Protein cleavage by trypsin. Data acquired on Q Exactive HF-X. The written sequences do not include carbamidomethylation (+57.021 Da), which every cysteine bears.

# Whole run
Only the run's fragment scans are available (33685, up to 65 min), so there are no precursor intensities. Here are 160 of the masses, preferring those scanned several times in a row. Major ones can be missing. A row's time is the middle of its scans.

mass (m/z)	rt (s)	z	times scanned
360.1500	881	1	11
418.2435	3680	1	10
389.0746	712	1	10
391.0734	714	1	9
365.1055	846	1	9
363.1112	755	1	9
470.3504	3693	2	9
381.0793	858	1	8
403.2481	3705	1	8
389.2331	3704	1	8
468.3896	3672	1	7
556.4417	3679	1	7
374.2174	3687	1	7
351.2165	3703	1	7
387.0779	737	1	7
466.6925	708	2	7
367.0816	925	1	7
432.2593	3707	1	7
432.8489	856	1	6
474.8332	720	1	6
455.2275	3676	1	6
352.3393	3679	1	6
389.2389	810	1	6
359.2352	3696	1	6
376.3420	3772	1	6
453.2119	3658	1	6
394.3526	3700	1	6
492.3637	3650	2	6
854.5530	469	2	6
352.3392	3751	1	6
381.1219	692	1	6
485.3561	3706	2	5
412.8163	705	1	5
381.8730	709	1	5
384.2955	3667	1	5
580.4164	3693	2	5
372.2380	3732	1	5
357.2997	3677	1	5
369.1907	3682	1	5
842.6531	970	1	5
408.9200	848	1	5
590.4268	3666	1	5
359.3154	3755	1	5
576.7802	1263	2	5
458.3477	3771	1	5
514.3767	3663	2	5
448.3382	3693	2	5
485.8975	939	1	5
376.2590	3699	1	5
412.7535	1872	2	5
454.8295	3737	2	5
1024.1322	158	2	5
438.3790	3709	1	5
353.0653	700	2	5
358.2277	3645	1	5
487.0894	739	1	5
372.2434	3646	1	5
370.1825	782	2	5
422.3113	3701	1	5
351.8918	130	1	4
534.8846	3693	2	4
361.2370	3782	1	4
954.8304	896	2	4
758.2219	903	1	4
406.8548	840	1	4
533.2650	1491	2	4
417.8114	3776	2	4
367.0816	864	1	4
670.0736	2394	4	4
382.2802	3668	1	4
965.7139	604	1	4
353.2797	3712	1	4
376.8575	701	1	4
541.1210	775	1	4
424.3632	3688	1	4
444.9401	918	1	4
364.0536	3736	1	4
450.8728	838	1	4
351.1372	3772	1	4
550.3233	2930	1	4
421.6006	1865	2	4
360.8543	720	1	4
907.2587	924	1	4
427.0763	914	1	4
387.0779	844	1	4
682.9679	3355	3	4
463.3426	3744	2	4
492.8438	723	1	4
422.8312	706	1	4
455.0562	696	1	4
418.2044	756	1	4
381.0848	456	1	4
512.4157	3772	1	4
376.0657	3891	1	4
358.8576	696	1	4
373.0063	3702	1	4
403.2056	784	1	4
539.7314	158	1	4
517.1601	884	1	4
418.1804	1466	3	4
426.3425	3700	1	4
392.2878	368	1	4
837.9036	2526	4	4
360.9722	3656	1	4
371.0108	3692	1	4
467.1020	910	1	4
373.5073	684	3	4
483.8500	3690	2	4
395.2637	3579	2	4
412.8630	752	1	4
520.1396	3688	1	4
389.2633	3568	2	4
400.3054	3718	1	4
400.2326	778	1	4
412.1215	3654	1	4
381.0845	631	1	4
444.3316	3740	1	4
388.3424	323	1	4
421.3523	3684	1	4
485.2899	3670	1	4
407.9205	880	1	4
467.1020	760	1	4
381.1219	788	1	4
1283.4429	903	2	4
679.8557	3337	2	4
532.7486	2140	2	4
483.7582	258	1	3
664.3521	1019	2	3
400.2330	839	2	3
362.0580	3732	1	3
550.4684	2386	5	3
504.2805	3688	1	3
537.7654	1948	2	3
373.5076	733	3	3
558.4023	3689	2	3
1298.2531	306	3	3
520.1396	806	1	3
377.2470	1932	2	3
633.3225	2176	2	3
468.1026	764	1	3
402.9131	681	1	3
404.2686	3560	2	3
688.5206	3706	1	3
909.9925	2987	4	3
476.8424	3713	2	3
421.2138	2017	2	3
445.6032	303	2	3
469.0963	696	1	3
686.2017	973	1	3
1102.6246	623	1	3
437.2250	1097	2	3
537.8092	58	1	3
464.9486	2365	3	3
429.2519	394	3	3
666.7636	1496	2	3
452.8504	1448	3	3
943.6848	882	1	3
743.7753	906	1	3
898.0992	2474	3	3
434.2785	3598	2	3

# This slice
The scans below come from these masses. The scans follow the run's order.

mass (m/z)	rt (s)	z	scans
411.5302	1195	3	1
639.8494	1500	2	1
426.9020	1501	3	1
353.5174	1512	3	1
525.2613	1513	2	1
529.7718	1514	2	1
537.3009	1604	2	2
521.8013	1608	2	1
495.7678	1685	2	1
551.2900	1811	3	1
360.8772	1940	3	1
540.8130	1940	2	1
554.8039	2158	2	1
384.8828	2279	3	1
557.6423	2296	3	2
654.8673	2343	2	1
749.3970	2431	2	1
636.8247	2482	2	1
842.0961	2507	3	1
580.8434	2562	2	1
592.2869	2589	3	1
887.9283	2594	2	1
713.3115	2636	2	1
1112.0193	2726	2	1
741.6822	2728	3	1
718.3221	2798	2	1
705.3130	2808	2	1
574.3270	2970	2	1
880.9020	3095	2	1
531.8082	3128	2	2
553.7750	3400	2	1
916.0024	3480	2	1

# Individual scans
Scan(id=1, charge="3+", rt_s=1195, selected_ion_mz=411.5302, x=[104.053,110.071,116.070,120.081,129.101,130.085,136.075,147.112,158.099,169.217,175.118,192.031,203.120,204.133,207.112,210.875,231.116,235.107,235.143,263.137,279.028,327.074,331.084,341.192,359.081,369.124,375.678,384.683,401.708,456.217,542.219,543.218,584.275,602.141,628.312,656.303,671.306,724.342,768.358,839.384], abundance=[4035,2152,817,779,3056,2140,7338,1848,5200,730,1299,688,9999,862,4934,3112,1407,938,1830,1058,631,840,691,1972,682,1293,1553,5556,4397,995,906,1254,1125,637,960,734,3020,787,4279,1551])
What it could be:
1) MVYAPSQDHGK [firm]
Labelled peaks: 104.05 = immonium M | 110.07 = immonium H | 129.10 = y1-H2O | 130.09 = y1-NH3 | 136.08 = immonium Y | 147.11 = y1 | 203.12 = a2 | 204.13 = y2 | 207.11 = internal YA-CO | 231.12 = b2 | 235.11 = internal YA | 235.14 = internal VY-CO | 263.14 = internal VY | 341.19 = y3 | 375.68 = y7-H2O++ | 384.68 = y7++ | 456.22 = y4 | 584.28 = y5 | 671.31 = y6 | 768.36 = y7

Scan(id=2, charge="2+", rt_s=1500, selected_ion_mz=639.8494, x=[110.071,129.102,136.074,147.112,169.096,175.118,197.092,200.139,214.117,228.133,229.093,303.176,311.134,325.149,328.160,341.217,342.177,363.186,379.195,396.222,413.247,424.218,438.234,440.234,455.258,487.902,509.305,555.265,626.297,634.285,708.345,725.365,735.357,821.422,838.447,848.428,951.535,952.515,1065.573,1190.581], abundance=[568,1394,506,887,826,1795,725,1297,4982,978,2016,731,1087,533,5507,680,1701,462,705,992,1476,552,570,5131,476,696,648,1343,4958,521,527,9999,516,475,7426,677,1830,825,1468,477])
What it could be:
1) VNNLIVADHQR [firm]
Labelled peaks: 110.07 = immonium H | 175.12 = y1 | 197.09 = b2-NH3 | 200.14 = internal NL-CO | 214.12 = b2 | 228.13 = internal NL | 229.09 = internal NN | 303.18 = y2 | 311.13 = b3-NH3 | 328.16 = b3 | 341.22 = internal NLI | 342.18 = internal NNL | 363.19 = y6++ | 424.22 = b4-NH3 | 440.23 = y3 | 455.26 = internal NNLI | 555.27 = y4 | 626.30 = y5 | 708.35 = y6-NH3 | 725.37 = y6 | 821.42 = y7-NH3 | 838.45 = y7 | 951.54 = y8 | 1065.57 = y9

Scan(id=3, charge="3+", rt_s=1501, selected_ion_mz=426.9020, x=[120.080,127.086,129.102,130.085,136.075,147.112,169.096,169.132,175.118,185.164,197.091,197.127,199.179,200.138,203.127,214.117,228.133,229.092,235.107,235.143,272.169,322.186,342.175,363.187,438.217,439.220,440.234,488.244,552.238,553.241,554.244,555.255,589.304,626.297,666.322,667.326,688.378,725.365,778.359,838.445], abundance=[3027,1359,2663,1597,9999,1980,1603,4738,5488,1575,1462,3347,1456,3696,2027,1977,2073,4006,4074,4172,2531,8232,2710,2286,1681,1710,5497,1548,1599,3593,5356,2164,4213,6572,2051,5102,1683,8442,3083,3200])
The same neutral mass as scan 2, in a different charge state and at about the same time. The peaks in common include that scan's b2, y1, y3, y4, y5, y6, y6++ and y7.
What it could be:
1) VNNLIVADHQR [firm]
Labelled peaks: 175.12 = y1 | 197.09 = b2-NH3 | 214.12 = b2 | 342.18 = internal NNL | 363.19 = y6++ | 440.23 = y3 | 555.26 = y4 | 626.30 = y5 | 725.37 = y6 | 838.45 = y7

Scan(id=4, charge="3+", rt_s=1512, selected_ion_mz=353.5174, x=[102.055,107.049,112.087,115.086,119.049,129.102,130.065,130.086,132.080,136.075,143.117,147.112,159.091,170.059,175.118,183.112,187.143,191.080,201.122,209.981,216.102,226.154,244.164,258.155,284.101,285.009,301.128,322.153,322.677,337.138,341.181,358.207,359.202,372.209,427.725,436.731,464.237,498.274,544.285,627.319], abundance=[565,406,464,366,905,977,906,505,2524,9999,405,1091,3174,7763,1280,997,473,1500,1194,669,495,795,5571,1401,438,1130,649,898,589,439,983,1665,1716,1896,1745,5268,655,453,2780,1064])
What it could be:
1) WEVERPSR [firm]
Labelled peaks: 102.06 = immonium E | 112.09 = immonium R-NH3 | 159.09 = immonium W | 175.12 = y1 | 258.16 = y4++ | 322.68 = y5++ | 359.20 = y3 | 372.21 = y6++ | 427.73 = y7-H2O++ | 436.73 = y7++ | 498.27 = y4-NH3 | 627.32 = y5-NH3

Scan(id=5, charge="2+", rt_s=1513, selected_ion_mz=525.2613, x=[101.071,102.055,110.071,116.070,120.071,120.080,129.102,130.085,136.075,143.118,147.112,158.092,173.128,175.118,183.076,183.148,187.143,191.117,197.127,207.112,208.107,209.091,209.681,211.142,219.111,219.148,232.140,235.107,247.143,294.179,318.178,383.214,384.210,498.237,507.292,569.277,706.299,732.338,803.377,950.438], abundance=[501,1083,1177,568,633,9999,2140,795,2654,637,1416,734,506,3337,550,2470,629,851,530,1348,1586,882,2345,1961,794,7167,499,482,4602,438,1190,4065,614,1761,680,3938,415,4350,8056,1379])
What it could be:
1) VFAYADAHR [firm]
Labelled peaks: 110.07 = immonium H | 120.08 = immonium F | 136.08 = immonium Y | 158.09 = y1-NH3 | 175.12 = y1 | 191.12 = internal FA-CO | 207.11 = internal AY-CO | 219.11 = internal FA | 219.15 = a2 | 235.11 = internal AY | 247.14 = b2 | 318.18 = b3 | 383.21 = y3 | 498.24 = y4 | 569.28 = y5 | 732.34 = y6 | 803.38 = y7 | 950.44 = y8

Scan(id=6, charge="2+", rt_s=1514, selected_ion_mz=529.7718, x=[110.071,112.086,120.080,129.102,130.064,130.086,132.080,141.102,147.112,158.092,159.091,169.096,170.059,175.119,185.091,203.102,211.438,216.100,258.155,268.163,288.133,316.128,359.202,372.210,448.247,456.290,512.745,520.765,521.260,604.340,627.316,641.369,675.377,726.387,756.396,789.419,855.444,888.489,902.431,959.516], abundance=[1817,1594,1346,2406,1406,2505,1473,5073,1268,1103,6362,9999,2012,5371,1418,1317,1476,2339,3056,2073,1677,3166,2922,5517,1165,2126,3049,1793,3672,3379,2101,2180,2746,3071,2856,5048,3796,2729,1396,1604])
The same neutral mass as scan 4, in a different charge state and at about the same time. Shared peaks include that scan's y1, y3, y4++ and y6++.
What it could be:
1) WEVERPSR [firm]
Labelled peaks: 112.09 = immonium R-NH3 | 158.09 = y1-NH3 | 159.09 = immonium W | 175.12 = y1 | 258.16 = y4++ | 288.13 = a2 | 316.13 = b2 | 359.20 = y3 | 372.21 = y6++ | 520.77 = parent-H2O++ | 521.26 = parent-NH3++ | 627.32 = y5-NH3 | 726.39 = y6-NH3

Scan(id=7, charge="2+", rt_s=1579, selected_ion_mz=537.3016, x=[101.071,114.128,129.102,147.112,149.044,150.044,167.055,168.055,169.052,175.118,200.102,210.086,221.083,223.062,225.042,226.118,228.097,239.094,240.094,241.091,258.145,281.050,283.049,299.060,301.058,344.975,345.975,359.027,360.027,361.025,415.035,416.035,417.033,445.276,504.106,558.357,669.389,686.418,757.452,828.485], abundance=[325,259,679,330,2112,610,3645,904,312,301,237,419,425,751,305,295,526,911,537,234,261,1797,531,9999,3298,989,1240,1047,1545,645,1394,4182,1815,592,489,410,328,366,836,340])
What it could be:
1) GSTAAQIGLQK [good]
Labelled peaks: 101.07 = immonium Q | 129.10 = y1-H2O | 147.11 = y1 | 228.10 = b3-H2O | 258.15 = y2-NH3 | 445.28 = y4 | 558.36 = y5 | 669.39 = y6-NH3 | 686.42 = y6 | 757.45 = y7 | 828.49 = y8

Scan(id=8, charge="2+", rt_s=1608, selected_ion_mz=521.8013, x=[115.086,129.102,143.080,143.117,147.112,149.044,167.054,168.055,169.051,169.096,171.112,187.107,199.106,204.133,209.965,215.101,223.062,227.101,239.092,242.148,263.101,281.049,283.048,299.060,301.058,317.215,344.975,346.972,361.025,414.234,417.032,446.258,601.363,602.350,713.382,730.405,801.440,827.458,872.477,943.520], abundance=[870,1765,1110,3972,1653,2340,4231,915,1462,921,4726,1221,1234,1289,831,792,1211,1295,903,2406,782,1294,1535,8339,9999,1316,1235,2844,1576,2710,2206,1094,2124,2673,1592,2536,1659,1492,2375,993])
What it could be:
1) VAAAQGVELGK [good]
Labelled peaks: 129.10 = y1-H2O | 143.12 = a2 | 147.11 = y1 | 171.11 = b2 | 187.11 = y2-NH3 | 204.13 = y2 | 242.15 = b3 | 317.22 = y3 | 446.26 = y4 | 602.35 = y6 | 713.38 = y7-NH3 | 730.41 = y7 | 801.44 = y8 | 872.48 = y9 | 943.52 = y10

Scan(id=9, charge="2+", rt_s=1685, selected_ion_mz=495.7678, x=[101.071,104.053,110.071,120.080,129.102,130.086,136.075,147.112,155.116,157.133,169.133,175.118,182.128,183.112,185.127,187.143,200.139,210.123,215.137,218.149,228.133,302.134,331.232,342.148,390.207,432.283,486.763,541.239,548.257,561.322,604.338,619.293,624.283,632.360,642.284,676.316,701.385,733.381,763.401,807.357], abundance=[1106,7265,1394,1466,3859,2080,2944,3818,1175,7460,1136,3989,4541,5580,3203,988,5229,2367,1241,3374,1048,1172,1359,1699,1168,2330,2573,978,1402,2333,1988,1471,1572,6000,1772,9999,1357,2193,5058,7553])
What it could be:
1) QVMAETLAK [firm]
Labelled peaks: 101.07 = a1 | 104.05 = immonium M | 129.10 = y1-H2O | 130.09 = y1-NH3 | 147.11 = y1 | 157.13 = internal LA-CO | 185.13 = internal LA | 187.14 = internal TL-CO | 200.14 = a2 | 210.12 = b2-H2O | 215.14 = internal TL | 218.15 = y2 | 228.13 = b2 | 302.13 = internal AET | 331.23 = y3 | 342.15 = b3-NH3 | 432.28 = y4 | 486.76 = parent-H2O++ | 541.24 = b5-H2O | 561.32 = y5 | 632.36 = y6 | 642.28 = b6-H2O | 763.40 = y7

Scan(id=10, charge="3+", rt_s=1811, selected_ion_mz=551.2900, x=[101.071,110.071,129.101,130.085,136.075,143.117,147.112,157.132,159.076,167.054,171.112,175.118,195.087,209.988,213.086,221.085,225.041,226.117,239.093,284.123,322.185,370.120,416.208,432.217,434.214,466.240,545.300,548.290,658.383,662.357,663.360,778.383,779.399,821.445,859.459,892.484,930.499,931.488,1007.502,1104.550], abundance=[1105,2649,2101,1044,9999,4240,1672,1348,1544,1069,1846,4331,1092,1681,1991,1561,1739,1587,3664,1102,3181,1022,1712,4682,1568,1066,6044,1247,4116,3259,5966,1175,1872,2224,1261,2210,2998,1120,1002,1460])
What it could be:
1) HGKPQPDAYLLGAER [firm]
Labelled peaks: 101.07 = immonium Q | 110.07 = immonium H | 136.08 = immonium Y | 143.12 = internal LG-CO | 171.11 = internal LG | 175.12 = y1 | 195.09 = b2 | 213.09 = internal PD | 226.12 = internal PQ | 284.12 = internal PDA | 416.21 = b8++ | 432.22 = y4 | 545.30 = y5 | 548.29 = b5 | 658.38 = y6 | 821.45 = y7 | 892.48 = y8 | 1007.50 = y9 | 1104.55 = y10

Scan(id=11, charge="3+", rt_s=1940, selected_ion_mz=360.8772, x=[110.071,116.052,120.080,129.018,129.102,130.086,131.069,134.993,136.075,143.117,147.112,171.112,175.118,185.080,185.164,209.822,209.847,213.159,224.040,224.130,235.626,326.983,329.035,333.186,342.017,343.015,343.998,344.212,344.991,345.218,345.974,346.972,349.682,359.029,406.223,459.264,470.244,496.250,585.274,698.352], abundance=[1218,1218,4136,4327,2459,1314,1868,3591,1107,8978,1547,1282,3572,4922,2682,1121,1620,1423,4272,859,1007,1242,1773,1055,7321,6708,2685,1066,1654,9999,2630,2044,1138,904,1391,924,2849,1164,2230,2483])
What it could be:
1) GIVLLDHASR [firm]
Labelled peaks: 110.07 = immonium H | 143.12 = a2 | 171.11 = b2 | 175.12 = y1 | 235.63 = y4++ | 333.19 = y3 | 349.68 = y6++ | 406.22 = y7++ | 470.24 = y4 | 585.27 = y5 | 698.35 = y6

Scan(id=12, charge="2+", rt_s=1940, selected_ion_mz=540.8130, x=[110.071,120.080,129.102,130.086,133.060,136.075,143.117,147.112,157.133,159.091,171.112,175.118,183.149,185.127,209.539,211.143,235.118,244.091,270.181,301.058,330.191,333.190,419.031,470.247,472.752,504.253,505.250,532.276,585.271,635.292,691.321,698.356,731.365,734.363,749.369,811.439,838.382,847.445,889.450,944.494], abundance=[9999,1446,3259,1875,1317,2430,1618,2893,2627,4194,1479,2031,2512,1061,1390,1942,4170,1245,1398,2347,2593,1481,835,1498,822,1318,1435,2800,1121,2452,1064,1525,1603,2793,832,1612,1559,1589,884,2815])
Same neutral mass as scan 11, at another charge and at about the same time. Shared peaks include that scan's b2, y1, y3, y4, y5 and y6.
What it could be:
1) GIVLLDHASR [firm]
Labelled peaks: 110.07 = immonium H | 143.12 = a2 | 171.11 = b2 | 175.12 = y1 | 270.18 = b3 | 333.19 = y3 | 470.25 = y4 | 585.27 = y5 | 698.36 = y6 | 811.44 = y7
Another precursor seems to contribute: HPLVMGNWK, charge 2, m/z 541.29; its peaks: 147.11 = y1 | 235.12 = b2 | 504.25 = y4 | 635.29 = y5 | 734.36 = y6 | 749.37 = b7 | 847.45 = y7 | 944.49 = y8

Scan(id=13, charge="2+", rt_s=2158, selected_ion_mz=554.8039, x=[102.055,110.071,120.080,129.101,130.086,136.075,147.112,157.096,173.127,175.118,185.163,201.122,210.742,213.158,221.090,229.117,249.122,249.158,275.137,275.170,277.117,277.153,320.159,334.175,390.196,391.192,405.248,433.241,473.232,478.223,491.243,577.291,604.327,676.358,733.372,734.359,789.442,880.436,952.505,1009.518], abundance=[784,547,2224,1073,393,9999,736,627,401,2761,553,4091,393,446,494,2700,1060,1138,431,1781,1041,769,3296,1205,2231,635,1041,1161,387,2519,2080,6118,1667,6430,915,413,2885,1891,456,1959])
What it could be:
1) VGYLVVSTDR [firm]
Labelled peaks: 129.10 = a2 | 136.08 = immonium Y | 157.10 = b2 | 175.12 = y1 | 185.16 = internal LV-CO | 213.16 = internal LV | 221.09 = internal GY | 249.16 = internal YL-CO | 277.15 = internal YL | 320.16 = b3 | 334.18 = internal GYL | 391.19 = y3 | 405.25 = a4 | 433.24 = b4 | 478.22 = y4 | 577.29 = y5 | 676.36 = y6 | 789.44 = y7 | 952.51 = y8 | 1009.52 = y9

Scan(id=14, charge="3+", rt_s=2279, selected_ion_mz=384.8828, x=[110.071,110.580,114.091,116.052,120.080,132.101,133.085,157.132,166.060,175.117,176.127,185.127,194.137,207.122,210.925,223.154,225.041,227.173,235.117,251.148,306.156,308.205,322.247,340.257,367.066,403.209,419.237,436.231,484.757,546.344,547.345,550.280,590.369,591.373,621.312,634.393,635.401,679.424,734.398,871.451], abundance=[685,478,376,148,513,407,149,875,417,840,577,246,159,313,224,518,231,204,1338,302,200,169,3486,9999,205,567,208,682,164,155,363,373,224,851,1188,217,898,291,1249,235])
What it could be:
1) LAPHIAFPMR [firm]
Labelled peaks: 110.07 = immonium H | 120.08 = immonium F | 157.13 = a2 | 175.12 = y1 | 185.13 = b2 | 306.16 = y2 | 403.21 = y3 | 419.24 = b4 | 436.23 = y7++ | 484.76 = y8++ | 550.28 = y4 | 621.31 = y5 | 734.40 = y6 | 871.45 = y7

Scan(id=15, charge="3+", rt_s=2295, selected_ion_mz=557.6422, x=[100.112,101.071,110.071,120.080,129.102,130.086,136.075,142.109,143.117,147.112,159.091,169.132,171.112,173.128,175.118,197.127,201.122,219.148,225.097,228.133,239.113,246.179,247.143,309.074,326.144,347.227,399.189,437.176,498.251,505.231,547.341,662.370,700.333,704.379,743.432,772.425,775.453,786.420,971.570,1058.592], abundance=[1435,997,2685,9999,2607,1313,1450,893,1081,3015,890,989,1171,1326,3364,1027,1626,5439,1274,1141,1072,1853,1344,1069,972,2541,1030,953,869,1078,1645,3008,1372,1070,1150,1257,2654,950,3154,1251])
What it could be:
1) VFQTHSPVIDSITVK [firm]
Labelled peaks: 101.07 = immonium Q | 110.07 = immonium H | 120.08 = immonium F | 129.10 = y1-H2O | 130.09 = y1-NH3 | 147.11 = y1 | 169.13 = internal PV-CO | 173.13 = internal SI-CO | 197.13 = internal PV | 201.12 = internal SI | 219.15 = a2 | 225.10 = internal HS | 239.11 = internal TH | 246.18 = y2 | 247.14 = b2 | 326.14 = internal THS | 347.23 = y3 | 547.34 = y5 | 662.37 = y6 | 700.33 = b6 | 704.38 = y13-NH3++ | 775.45 = y7 | 786.42 = y14++ | 971.57 = y9 | 1058.59 = y10

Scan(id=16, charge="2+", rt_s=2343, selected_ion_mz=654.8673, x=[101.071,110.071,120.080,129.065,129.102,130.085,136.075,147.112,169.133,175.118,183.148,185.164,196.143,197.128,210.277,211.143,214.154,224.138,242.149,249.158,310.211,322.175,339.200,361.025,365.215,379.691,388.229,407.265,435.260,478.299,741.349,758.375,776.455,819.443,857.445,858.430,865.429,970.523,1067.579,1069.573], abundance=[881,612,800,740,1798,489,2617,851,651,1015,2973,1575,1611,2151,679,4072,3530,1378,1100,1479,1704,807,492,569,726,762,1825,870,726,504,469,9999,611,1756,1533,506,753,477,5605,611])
What it could be:
1) QLPIVPGTDGVGR [firm]
Labelled peaks: 101.07 = a1 | 169.13 = internal VP-CO | 175.12 = y1 | 183.15 = internal LP-CO | 197.13 = internal VP | 211.14 = internal LP | 214.15 = a2 | 224.14 = b2-H2O | 242.15 = b2 | 310.21 = internal PIV | 322.18 = b3-NH3 | 339.20 = b3 | 379.69 = y8++ | 388.23 = y4 | 407.27 = internal PIVP | 435.26 = b4-NH3 | 741.35 = y8-NH3 | 758.38 = y8 | 857.45 = y9 | 970.52 = y10 | 1067.58 = y11

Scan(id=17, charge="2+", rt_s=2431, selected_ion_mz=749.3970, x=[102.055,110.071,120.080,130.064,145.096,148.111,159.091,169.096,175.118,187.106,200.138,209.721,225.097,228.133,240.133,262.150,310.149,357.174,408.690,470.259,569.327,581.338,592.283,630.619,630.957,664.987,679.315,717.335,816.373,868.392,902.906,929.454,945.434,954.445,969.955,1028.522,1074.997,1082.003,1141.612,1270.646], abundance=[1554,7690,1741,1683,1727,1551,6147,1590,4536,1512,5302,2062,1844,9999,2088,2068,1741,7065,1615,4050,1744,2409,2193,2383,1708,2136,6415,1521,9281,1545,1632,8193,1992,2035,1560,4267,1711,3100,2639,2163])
What it could be:
1) NLELVLHSAAMSGR [firm]
Labelled peaks: 102.06 = immonium E | 110.07 = immonium H | 175.12 = y1 | 200.14 = a2 | 225.10 = internal HS | 228.13 = b2 | 357.17 = b3 | 408.69 = y8++ | 470.26 = b4 | 569.33 = b5 | 592.28 = y6 | 679.32 = y7 | 816.37 = y8 | 929.45 = y9 | 1028.52 = y10 | 1141.61 = y11 | 1270.65 = y12

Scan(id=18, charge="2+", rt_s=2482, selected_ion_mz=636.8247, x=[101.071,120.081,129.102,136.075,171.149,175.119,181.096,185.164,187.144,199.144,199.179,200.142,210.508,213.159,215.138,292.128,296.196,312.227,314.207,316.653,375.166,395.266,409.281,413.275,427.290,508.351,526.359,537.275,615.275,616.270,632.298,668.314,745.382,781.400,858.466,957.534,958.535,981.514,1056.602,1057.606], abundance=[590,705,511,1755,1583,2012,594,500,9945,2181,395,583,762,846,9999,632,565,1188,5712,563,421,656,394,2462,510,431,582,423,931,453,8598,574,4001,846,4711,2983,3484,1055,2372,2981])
What it could be:
1) YQTVIMGASFR [good]
Labelled peaks: 101.07 = immonium Q | 120.08 = immonium F | 136.08 = immonium Y | 175.12 = y1 | 292.13 = b2 | 375.17 = b3-H2O | 537.28 = y5 | 668.31 = y6 | 781.40 = y7 | 981.51 = y9
Another precursor seems to contribute: TIVVILPSSGER, charge 2, m/z 635.87; its peaks: 215.14 = b2 | 314.21 = b3 | 413.28 = b4 | 526.36 = b5 | 632.30 = y6 | 745.38 = y7 | 858.47 = y8 | 957.53 = y9 | 1056.60 = y10

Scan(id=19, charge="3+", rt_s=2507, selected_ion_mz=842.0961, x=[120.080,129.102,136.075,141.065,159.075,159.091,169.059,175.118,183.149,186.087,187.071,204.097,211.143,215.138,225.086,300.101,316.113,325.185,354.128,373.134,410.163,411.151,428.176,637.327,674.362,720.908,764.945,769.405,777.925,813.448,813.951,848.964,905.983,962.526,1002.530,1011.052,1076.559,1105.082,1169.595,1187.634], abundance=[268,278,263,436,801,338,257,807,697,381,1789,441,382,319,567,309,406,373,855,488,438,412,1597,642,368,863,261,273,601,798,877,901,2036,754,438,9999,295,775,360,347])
What it could be:
1) GEEGMPLNAANPRPNNIYGQIIR [firm]
Labelled peaks: 136.08 = immonium Y | 159.08 = a2 | 169.06 = b2-H2O | 175.12 = y1 | 183.15 = internal PL-CO | 186.09 = internal NA | 187.07 = b2 | 211.14 = internal PL | 316.11 = b3 | 325.19 = internal PLN | 373.13 = b4 | 720.91 = y12++ | 769.41 = y13-NH3++ | 777.93 = y13++ | 813.45 = y14++ | 813.95 = y14++ iso1 | 848.96 = y15++ | 905.98 = y16++ | 962.53 = y17++ | 1002.53 = y18-NH3++ | 1011.05 = y18++ | 1105.08 = y20++ | 1169.60 = y21++

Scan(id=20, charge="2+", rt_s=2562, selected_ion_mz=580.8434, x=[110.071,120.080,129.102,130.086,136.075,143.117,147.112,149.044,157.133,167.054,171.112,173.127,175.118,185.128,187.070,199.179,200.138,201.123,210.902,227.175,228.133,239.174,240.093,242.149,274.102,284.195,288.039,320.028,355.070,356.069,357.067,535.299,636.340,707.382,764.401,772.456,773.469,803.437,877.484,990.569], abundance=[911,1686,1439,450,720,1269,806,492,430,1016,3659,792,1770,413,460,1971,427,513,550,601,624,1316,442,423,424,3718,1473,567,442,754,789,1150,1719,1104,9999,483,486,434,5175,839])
What it could be:
1) VAIIGATGFVGR [firm]
Labelled peaks: 120.08 = immonium F | 143.12 = a2 | 157.13 = internal AI-CO | 171.11 = b2 | 175.12 = y1 | 185.13 = internal AI | 199.18 = internal II-CO | 227.18 = internal II | 242.15 = internal IGA | 284.20 = b3 | 535.30 = y5 | 636.34 = y6 | 707.38 = y7 | 764.40 = y8 | 877.48 = y9 | 990.57 = y10

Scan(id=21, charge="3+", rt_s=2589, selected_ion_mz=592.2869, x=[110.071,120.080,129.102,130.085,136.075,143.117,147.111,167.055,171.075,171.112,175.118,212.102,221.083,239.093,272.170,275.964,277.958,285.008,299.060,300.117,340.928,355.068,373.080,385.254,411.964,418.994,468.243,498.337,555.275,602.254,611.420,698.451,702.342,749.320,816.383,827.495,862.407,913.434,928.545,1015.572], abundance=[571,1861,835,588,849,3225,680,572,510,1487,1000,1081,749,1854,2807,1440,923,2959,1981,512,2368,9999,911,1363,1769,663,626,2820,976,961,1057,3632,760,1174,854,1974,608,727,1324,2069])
What it could be:
1) ATYHEFLPNFSASYK [firm]
Labelled peaks: 110.07 = immonium H | 120.08 = immonium F | 129.10 = y1-H2O | 130.09 = y1-NH3 | 136.08 = immonium Y | 147.11 = y1 | 468.24 = y4 | 555.28 = y5 | 602.25 = b5 | 702.34 = y6 | 749.32 = b6 | 816.38 = y7 | 862.41 = b7 | 913.43 = y8

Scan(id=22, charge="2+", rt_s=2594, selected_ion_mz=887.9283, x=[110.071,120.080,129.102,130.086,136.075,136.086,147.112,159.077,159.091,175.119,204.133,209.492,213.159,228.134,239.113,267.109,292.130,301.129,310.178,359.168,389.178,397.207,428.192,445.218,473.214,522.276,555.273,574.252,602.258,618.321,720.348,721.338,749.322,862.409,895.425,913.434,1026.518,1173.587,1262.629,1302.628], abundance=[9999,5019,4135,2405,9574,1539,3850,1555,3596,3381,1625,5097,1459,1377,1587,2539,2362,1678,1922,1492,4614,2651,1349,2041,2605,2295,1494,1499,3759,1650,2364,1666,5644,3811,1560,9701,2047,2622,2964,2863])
The same neutral mass as scan 21, at another charge and at about the same time. Recurring here: that scan's b5, b6, b7, y1, y5 and y8.
What it could be:
1) ATYHEFLPNFSASYK [firm]
Labelled peaks: 110.07 = immonium H | 120.08 = immonium F | 129.10 = y1-H2O | 130.09 = y1-NH3 | 136.08 = immonium Y | 147.11 = y1 | 159.08 = internal SA | 239.11 = internal HE-CO | 267.11 = internal HE | 301.13 = internal YH | 310.18 = y2 | 359.17 = internal PNF | 397.21 = y3 | 445.22 = a4 | 473.21 = b4 | 555.27 = y5 | 602.26 = b5 | 720.35 = y12++ | 749.32 = b6 | 862.41 = b7 | 895.43 = y8-H2O | 913.43 = y8 | 1026.52 = y9 | 1173.59 = y10 | 1302.63 = y11

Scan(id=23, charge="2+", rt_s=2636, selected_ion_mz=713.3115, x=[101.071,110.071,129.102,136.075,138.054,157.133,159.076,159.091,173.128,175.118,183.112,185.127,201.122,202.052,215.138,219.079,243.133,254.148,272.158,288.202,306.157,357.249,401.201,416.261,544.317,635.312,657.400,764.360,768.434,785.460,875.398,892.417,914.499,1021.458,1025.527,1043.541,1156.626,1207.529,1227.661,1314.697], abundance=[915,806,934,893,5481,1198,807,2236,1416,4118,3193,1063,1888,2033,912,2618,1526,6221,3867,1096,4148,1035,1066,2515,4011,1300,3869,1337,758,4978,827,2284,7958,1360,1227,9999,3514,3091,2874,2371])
What it could be:
1) AM[+15.9949]WEQELTDMR [firm]
Labelled peaks: 101.07 = immonium Q | 159.09 = immonium W | 175.12 = y1 | 219.08 = b2 | 306.16 = y2 | 635.31 = y5 | 764.36 = y6 | 875.40 = y7-NH3 | 892.42 = y7 | 1021.46 = y8 | 1207.53 = y9

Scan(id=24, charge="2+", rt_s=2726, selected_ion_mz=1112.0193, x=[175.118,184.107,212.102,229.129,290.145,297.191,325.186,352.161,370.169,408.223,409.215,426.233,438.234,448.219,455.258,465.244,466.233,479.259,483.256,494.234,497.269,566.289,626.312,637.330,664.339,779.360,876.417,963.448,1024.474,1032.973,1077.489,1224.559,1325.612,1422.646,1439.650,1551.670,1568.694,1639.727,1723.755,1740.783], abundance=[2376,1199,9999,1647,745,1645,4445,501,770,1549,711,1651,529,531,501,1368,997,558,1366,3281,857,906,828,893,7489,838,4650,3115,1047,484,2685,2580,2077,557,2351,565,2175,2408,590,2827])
What it could be:
1) GTPNITAENTFNSPDGLGFDR [firm]
Labelled peaks: 175.12 = y1 | 184.11 = internal PN-CO | 212.10 = internal PN | 290.15 = y2 | 325.19 = internal PNI | 352.16 = b4-H2O | 370.17 = b4 | 426.23 = internal TPNI | 455.26 = a5 | 465.24 = b5-H2O | 483.26 = b5 | 494.23 = y4 | 497.27 = internal PNITA | 566.29 = b6-H2O | 626.31 = internal PNITAE | 637.33 = b7-H2O | 664.34 = y6 | 779.36 = y7 | 876.42 = y8 | 963.45 = y9 | 1024.47 = y19-NH3++ | 1032.97 = y19++ | 1077.49 = y10 | 1224.56 = y11 | 1325.61 = y12 | 1439.65 = y13 | 1551.67 = y14-NH3 | 1568.69 = y14 | 1639.73 = y15 | 1723.76 = y16-NH3 | 1740.78 = y16

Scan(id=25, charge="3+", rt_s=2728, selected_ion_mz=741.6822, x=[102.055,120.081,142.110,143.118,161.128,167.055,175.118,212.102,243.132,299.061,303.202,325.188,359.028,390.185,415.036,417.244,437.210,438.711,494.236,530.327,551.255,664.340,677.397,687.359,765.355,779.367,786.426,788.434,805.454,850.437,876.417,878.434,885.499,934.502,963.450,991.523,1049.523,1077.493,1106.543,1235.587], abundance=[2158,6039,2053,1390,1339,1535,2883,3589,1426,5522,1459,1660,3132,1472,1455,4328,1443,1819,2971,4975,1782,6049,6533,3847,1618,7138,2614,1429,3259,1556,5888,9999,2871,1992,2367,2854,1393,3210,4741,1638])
Same neutral mass as scan 24, at another charge and at about the same time. The peaks in common include scan 24's y1, y4, y6, y7, y8, y9 and y10.
What it could be:
1) GTPNITAENTFNSPDGLGFDR [good]
Labelled peaks: 102.06 = immonium E | 120.08 = immonium F | 175.12 = y1 | 325.19 = internal PNI | 390.19 = y7++ | 437.21 = y3 | 438.71 = y8++ | 494.24 = y4 | 664.34 = y6 | 779.37 = y7 | 876.42 = y8 | 963.45 = y9 | 1077.49 = y10

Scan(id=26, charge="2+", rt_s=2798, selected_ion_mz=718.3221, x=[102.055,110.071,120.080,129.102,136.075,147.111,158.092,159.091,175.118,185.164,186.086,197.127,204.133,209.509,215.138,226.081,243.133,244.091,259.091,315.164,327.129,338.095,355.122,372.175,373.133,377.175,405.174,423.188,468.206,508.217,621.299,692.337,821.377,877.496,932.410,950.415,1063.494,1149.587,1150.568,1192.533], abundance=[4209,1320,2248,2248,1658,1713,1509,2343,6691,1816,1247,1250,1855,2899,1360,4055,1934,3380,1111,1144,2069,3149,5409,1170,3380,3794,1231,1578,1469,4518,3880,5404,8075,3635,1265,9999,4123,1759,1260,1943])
What it could be:
1) ENELEEALMSDR [firm]
Labelled peaks: 102.06 = a1 | 158.09 = y1-NH3 | 175.12 = y1 | 215.14 = internal EL-CO | 226.08 = b2-H2O | 243.13 = internal EL | 244.09 = b2 | 259.09 = internal EE | 355.12 = b3-H2O | 372.18 = internal ELE | 373.13 = b3 | 377.18 = y3 | 468.21 = b4-H2O | 508.22 = y4 | 621.30 = y5 | 692.34 = y6 | 821.38 = y7 | 932.41 = y8-H2O | 950.42 = y8 | 1063.49 = y9 | 1192.53 = y10

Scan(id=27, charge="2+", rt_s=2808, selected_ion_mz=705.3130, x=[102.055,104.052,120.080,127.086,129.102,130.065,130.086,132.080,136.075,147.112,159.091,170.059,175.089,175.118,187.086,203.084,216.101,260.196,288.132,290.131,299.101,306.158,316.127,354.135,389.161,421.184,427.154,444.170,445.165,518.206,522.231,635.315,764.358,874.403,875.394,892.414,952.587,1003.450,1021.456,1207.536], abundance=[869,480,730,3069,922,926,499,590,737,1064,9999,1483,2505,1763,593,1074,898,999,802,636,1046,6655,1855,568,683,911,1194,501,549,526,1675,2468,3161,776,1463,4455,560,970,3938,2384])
Against scan 23, the neutral mass is about 16.00 Da lighter. The peaks in common include that scan's y1, y2, y5, y6, y7, y8 and y9. Moved by the same mass: that scan's b2 to 203.08.
What it could be:
1) AMWEQELTDMR [firm]
Labelled peaks: 102.06 = immonium E | 104.05 = immonium M | 159.09 = immonium W | 175.09 = a2 | 175.12 = y1 | 203.08 = b2 | 288.13 = internal WE-CO | 306.16 = y2 | 316.13 = internal WE | 389.16 = b3 | 421.18 = y3 | 518.21 = b4 | 522.23 = y4 | 635.32 = y5 | 764.36 = y6 | 874.40 = y7-H2O | 875.39 = y7-NH3 | 892.41 = y7 | 1003.45 = y8-H2O | 1021.46 = y8 | 1207.54 = y9

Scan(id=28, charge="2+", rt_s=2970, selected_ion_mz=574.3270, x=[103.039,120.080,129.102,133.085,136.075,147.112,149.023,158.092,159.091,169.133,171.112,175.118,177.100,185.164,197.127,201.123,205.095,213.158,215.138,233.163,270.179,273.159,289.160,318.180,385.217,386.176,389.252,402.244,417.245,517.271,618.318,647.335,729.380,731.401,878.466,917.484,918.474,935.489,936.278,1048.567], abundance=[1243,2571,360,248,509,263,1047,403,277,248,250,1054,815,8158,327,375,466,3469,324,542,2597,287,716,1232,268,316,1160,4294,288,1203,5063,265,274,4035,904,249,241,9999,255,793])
What it could be:
1) VLGFITDLGGR [firm]
Labelled peaks: 120.08 = immonium F | 158.09 = y1-NH3 | 171.11 = internal LG | 175.12 = y1 | 177.10 = internal GF-CO | 185.16 = a2 | 197.13 = internal IT-H2O | 205.10 = internal GF | 213.16 = b2 | 215.14 = internal IT | 270.18 = b3 | 289.16 = y3 | 318.18 = internal LGF | 385.22 = y4-NH3 | 389.25 = a4 | 402.24 = y4 | 417.25 = b4 | 517.27 = y5 | 618.32 = y6 | 731.40 = y7 | 878.47 = y8 | 917.48 = y9-H2O | 935.49 = y9 | 1048.57 = y10

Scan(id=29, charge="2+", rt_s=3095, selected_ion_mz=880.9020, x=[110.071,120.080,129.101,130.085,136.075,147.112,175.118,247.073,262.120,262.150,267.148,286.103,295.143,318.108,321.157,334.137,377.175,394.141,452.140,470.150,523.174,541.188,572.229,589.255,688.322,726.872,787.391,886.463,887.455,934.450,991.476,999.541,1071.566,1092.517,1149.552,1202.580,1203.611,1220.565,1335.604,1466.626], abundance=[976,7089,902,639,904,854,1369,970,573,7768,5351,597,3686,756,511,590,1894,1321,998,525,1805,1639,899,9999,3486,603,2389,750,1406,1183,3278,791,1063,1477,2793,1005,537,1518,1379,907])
What it could be:
1) FFMDAGTGFVVPDDSR [firm]
Labelled peaks: 120.08 = immonium F | 175.12 = y1 | 247.07 = internal MD | 262.15 = y2 | 267.15 = a2 | 295.14 = b2 | 318.11 = internal MDA | 377.18 = y3 | 394.14 = internal FMD | 572.23 = y5-NH3 | 589.26 = y5 | 688.32 = y6 | 787.39 = y7 | 934.45 = y8 | 991.48 = y9 | 1092.52 = y10 | 1149.55 = y11 | 1202.58 = y12-H2O | 1335.60 = y13

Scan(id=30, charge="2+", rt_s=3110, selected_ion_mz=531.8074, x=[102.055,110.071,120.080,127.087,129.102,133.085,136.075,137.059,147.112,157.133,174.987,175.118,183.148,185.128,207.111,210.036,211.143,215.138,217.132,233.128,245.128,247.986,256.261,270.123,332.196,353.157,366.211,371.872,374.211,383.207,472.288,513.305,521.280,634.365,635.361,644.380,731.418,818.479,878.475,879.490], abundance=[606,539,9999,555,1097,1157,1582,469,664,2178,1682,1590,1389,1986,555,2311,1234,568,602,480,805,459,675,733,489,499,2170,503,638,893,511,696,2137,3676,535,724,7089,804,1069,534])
What it could be:
1) LAFPLFQAR [firm]
Labelled peaks: 120.08 = immonium F | 157.13 = a2 | 175.12 = y1 | 183.15 = internal PL-CO | 185.13 = b2 | 211.14 = internal PL | 217.13 = internal FP-CO | 245.13 = internal FP | 332.20 = b3 | 366.21 = y6++ | 374.21 = y3 | 521.28 = y4 | 634.37 = y5 | 731.42 = y6 | 878.48 = y7

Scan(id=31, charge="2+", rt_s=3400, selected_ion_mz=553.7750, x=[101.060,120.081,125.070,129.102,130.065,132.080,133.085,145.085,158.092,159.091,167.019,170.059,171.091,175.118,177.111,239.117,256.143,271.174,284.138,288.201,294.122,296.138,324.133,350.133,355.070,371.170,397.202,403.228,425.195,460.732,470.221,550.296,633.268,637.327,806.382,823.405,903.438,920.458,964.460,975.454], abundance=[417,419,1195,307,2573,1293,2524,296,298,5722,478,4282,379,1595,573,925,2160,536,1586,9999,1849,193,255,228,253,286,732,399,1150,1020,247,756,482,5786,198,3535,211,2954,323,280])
What it could be:
1) WPWSFDLR [firm]
Labelled peaks: 120.08 = immonium F | 158.09 = y1-NH3 | 159.09 = immonium W | 175.12 = y1 | 256.14 = a2 | 271.17 = y2-NH3 | 284.14 = b2 | 288.20 = y2 | 350.13 = internal SFD | 371.17 = internal PWS | 403.23 = y3 | 460.73 = y7++ | 470.22 = b3 | 550.30 = y4 | 633.27 = internal PWSFD | 637.33 = y5 | 806.38 = y6-NH3 | 823.41 = y6 | 903.44 = y7-NH3 | 920.46 = y7

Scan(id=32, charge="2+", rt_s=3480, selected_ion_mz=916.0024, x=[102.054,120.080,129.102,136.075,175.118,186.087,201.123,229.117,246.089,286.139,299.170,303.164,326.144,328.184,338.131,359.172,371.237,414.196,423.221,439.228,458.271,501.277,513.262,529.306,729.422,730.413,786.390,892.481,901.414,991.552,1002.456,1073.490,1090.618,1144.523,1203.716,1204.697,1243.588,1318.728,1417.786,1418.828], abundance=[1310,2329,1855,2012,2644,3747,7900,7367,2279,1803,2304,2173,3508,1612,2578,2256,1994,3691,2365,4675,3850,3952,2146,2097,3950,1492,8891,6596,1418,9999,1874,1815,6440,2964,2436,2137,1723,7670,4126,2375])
What it could be:
1) DLGQVDLVVYSLASPVR [firm]
Labelled peaks: 136.08 = immonium Y | 175.12 = y1 | 186.09 = internal GQ | 201.12 = a2 | 229.12 = b2 | 286.14 = b3 | 299.17 = internal LGQ | 328.18 = internal VDL | 371.24 = y3 | 414.20 = b4 | 458.27 = y4 | 513.26 = b5 | 529.31 = y5 | 729.42 = y7 | 892.48 = y8 | 991.55 = y9 | 1090.62 = y10 | 1203.72 = y11 | 1318.73 = y12 | 1417.79 = y13

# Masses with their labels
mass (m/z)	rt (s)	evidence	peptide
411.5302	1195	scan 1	MVYAPSQDHGK
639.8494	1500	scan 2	VNNLIVADHQR
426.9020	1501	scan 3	VNNLIVADHQR
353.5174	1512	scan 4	WEVERPSR
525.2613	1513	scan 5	VFAYADAHR
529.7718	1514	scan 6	WEVERPSR
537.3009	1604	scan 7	GSTAAQIGLQK
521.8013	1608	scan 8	VAAAQGVELGK
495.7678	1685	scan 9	QVMAETLAK
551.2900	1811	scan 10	HGKPQPDAYLLGAER
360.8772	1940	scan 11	GIVLLDHASR
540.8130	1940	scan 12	GIVLLDHASR
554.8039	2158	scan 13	VGYLVVSTDR
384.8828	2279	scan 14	LAPHIAFPMR
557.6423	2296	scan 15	VFQTHSPVIDSITVK
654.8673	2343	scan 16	QLPIVPGTDGVGR
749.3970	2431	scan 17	NLELVLHSAAMSGR
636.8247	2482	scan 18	YQTVIMGASFR
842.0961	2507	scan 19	GEEGMPLNAANPRPNNIYGQIIR
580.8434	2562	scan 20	VAIIGATGFVGR
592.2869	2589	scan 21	ATYHEFLPNFSASYK
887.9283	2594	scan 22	ATYHEFLPNFSASYK
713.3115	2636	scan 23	AM[+15.9949]WEQELTDMR
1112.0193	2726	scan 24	GTPNITAENTFNSPDGLGFDR
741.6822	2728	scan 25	GTPNITAENTFNSPDGLGFDR
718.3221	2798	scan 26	ENELEEALMSDR
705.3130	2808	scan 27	AMWEQELTDMR
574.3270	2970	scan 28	VLGFITDLGGR
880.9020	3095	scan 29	FFMDAGTGFVVPDDSR
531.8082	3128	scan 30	LAFPLFQAR
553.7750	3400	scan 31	WPWSFDLR
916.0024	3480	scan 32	DLGQVDLVVYSLASPVR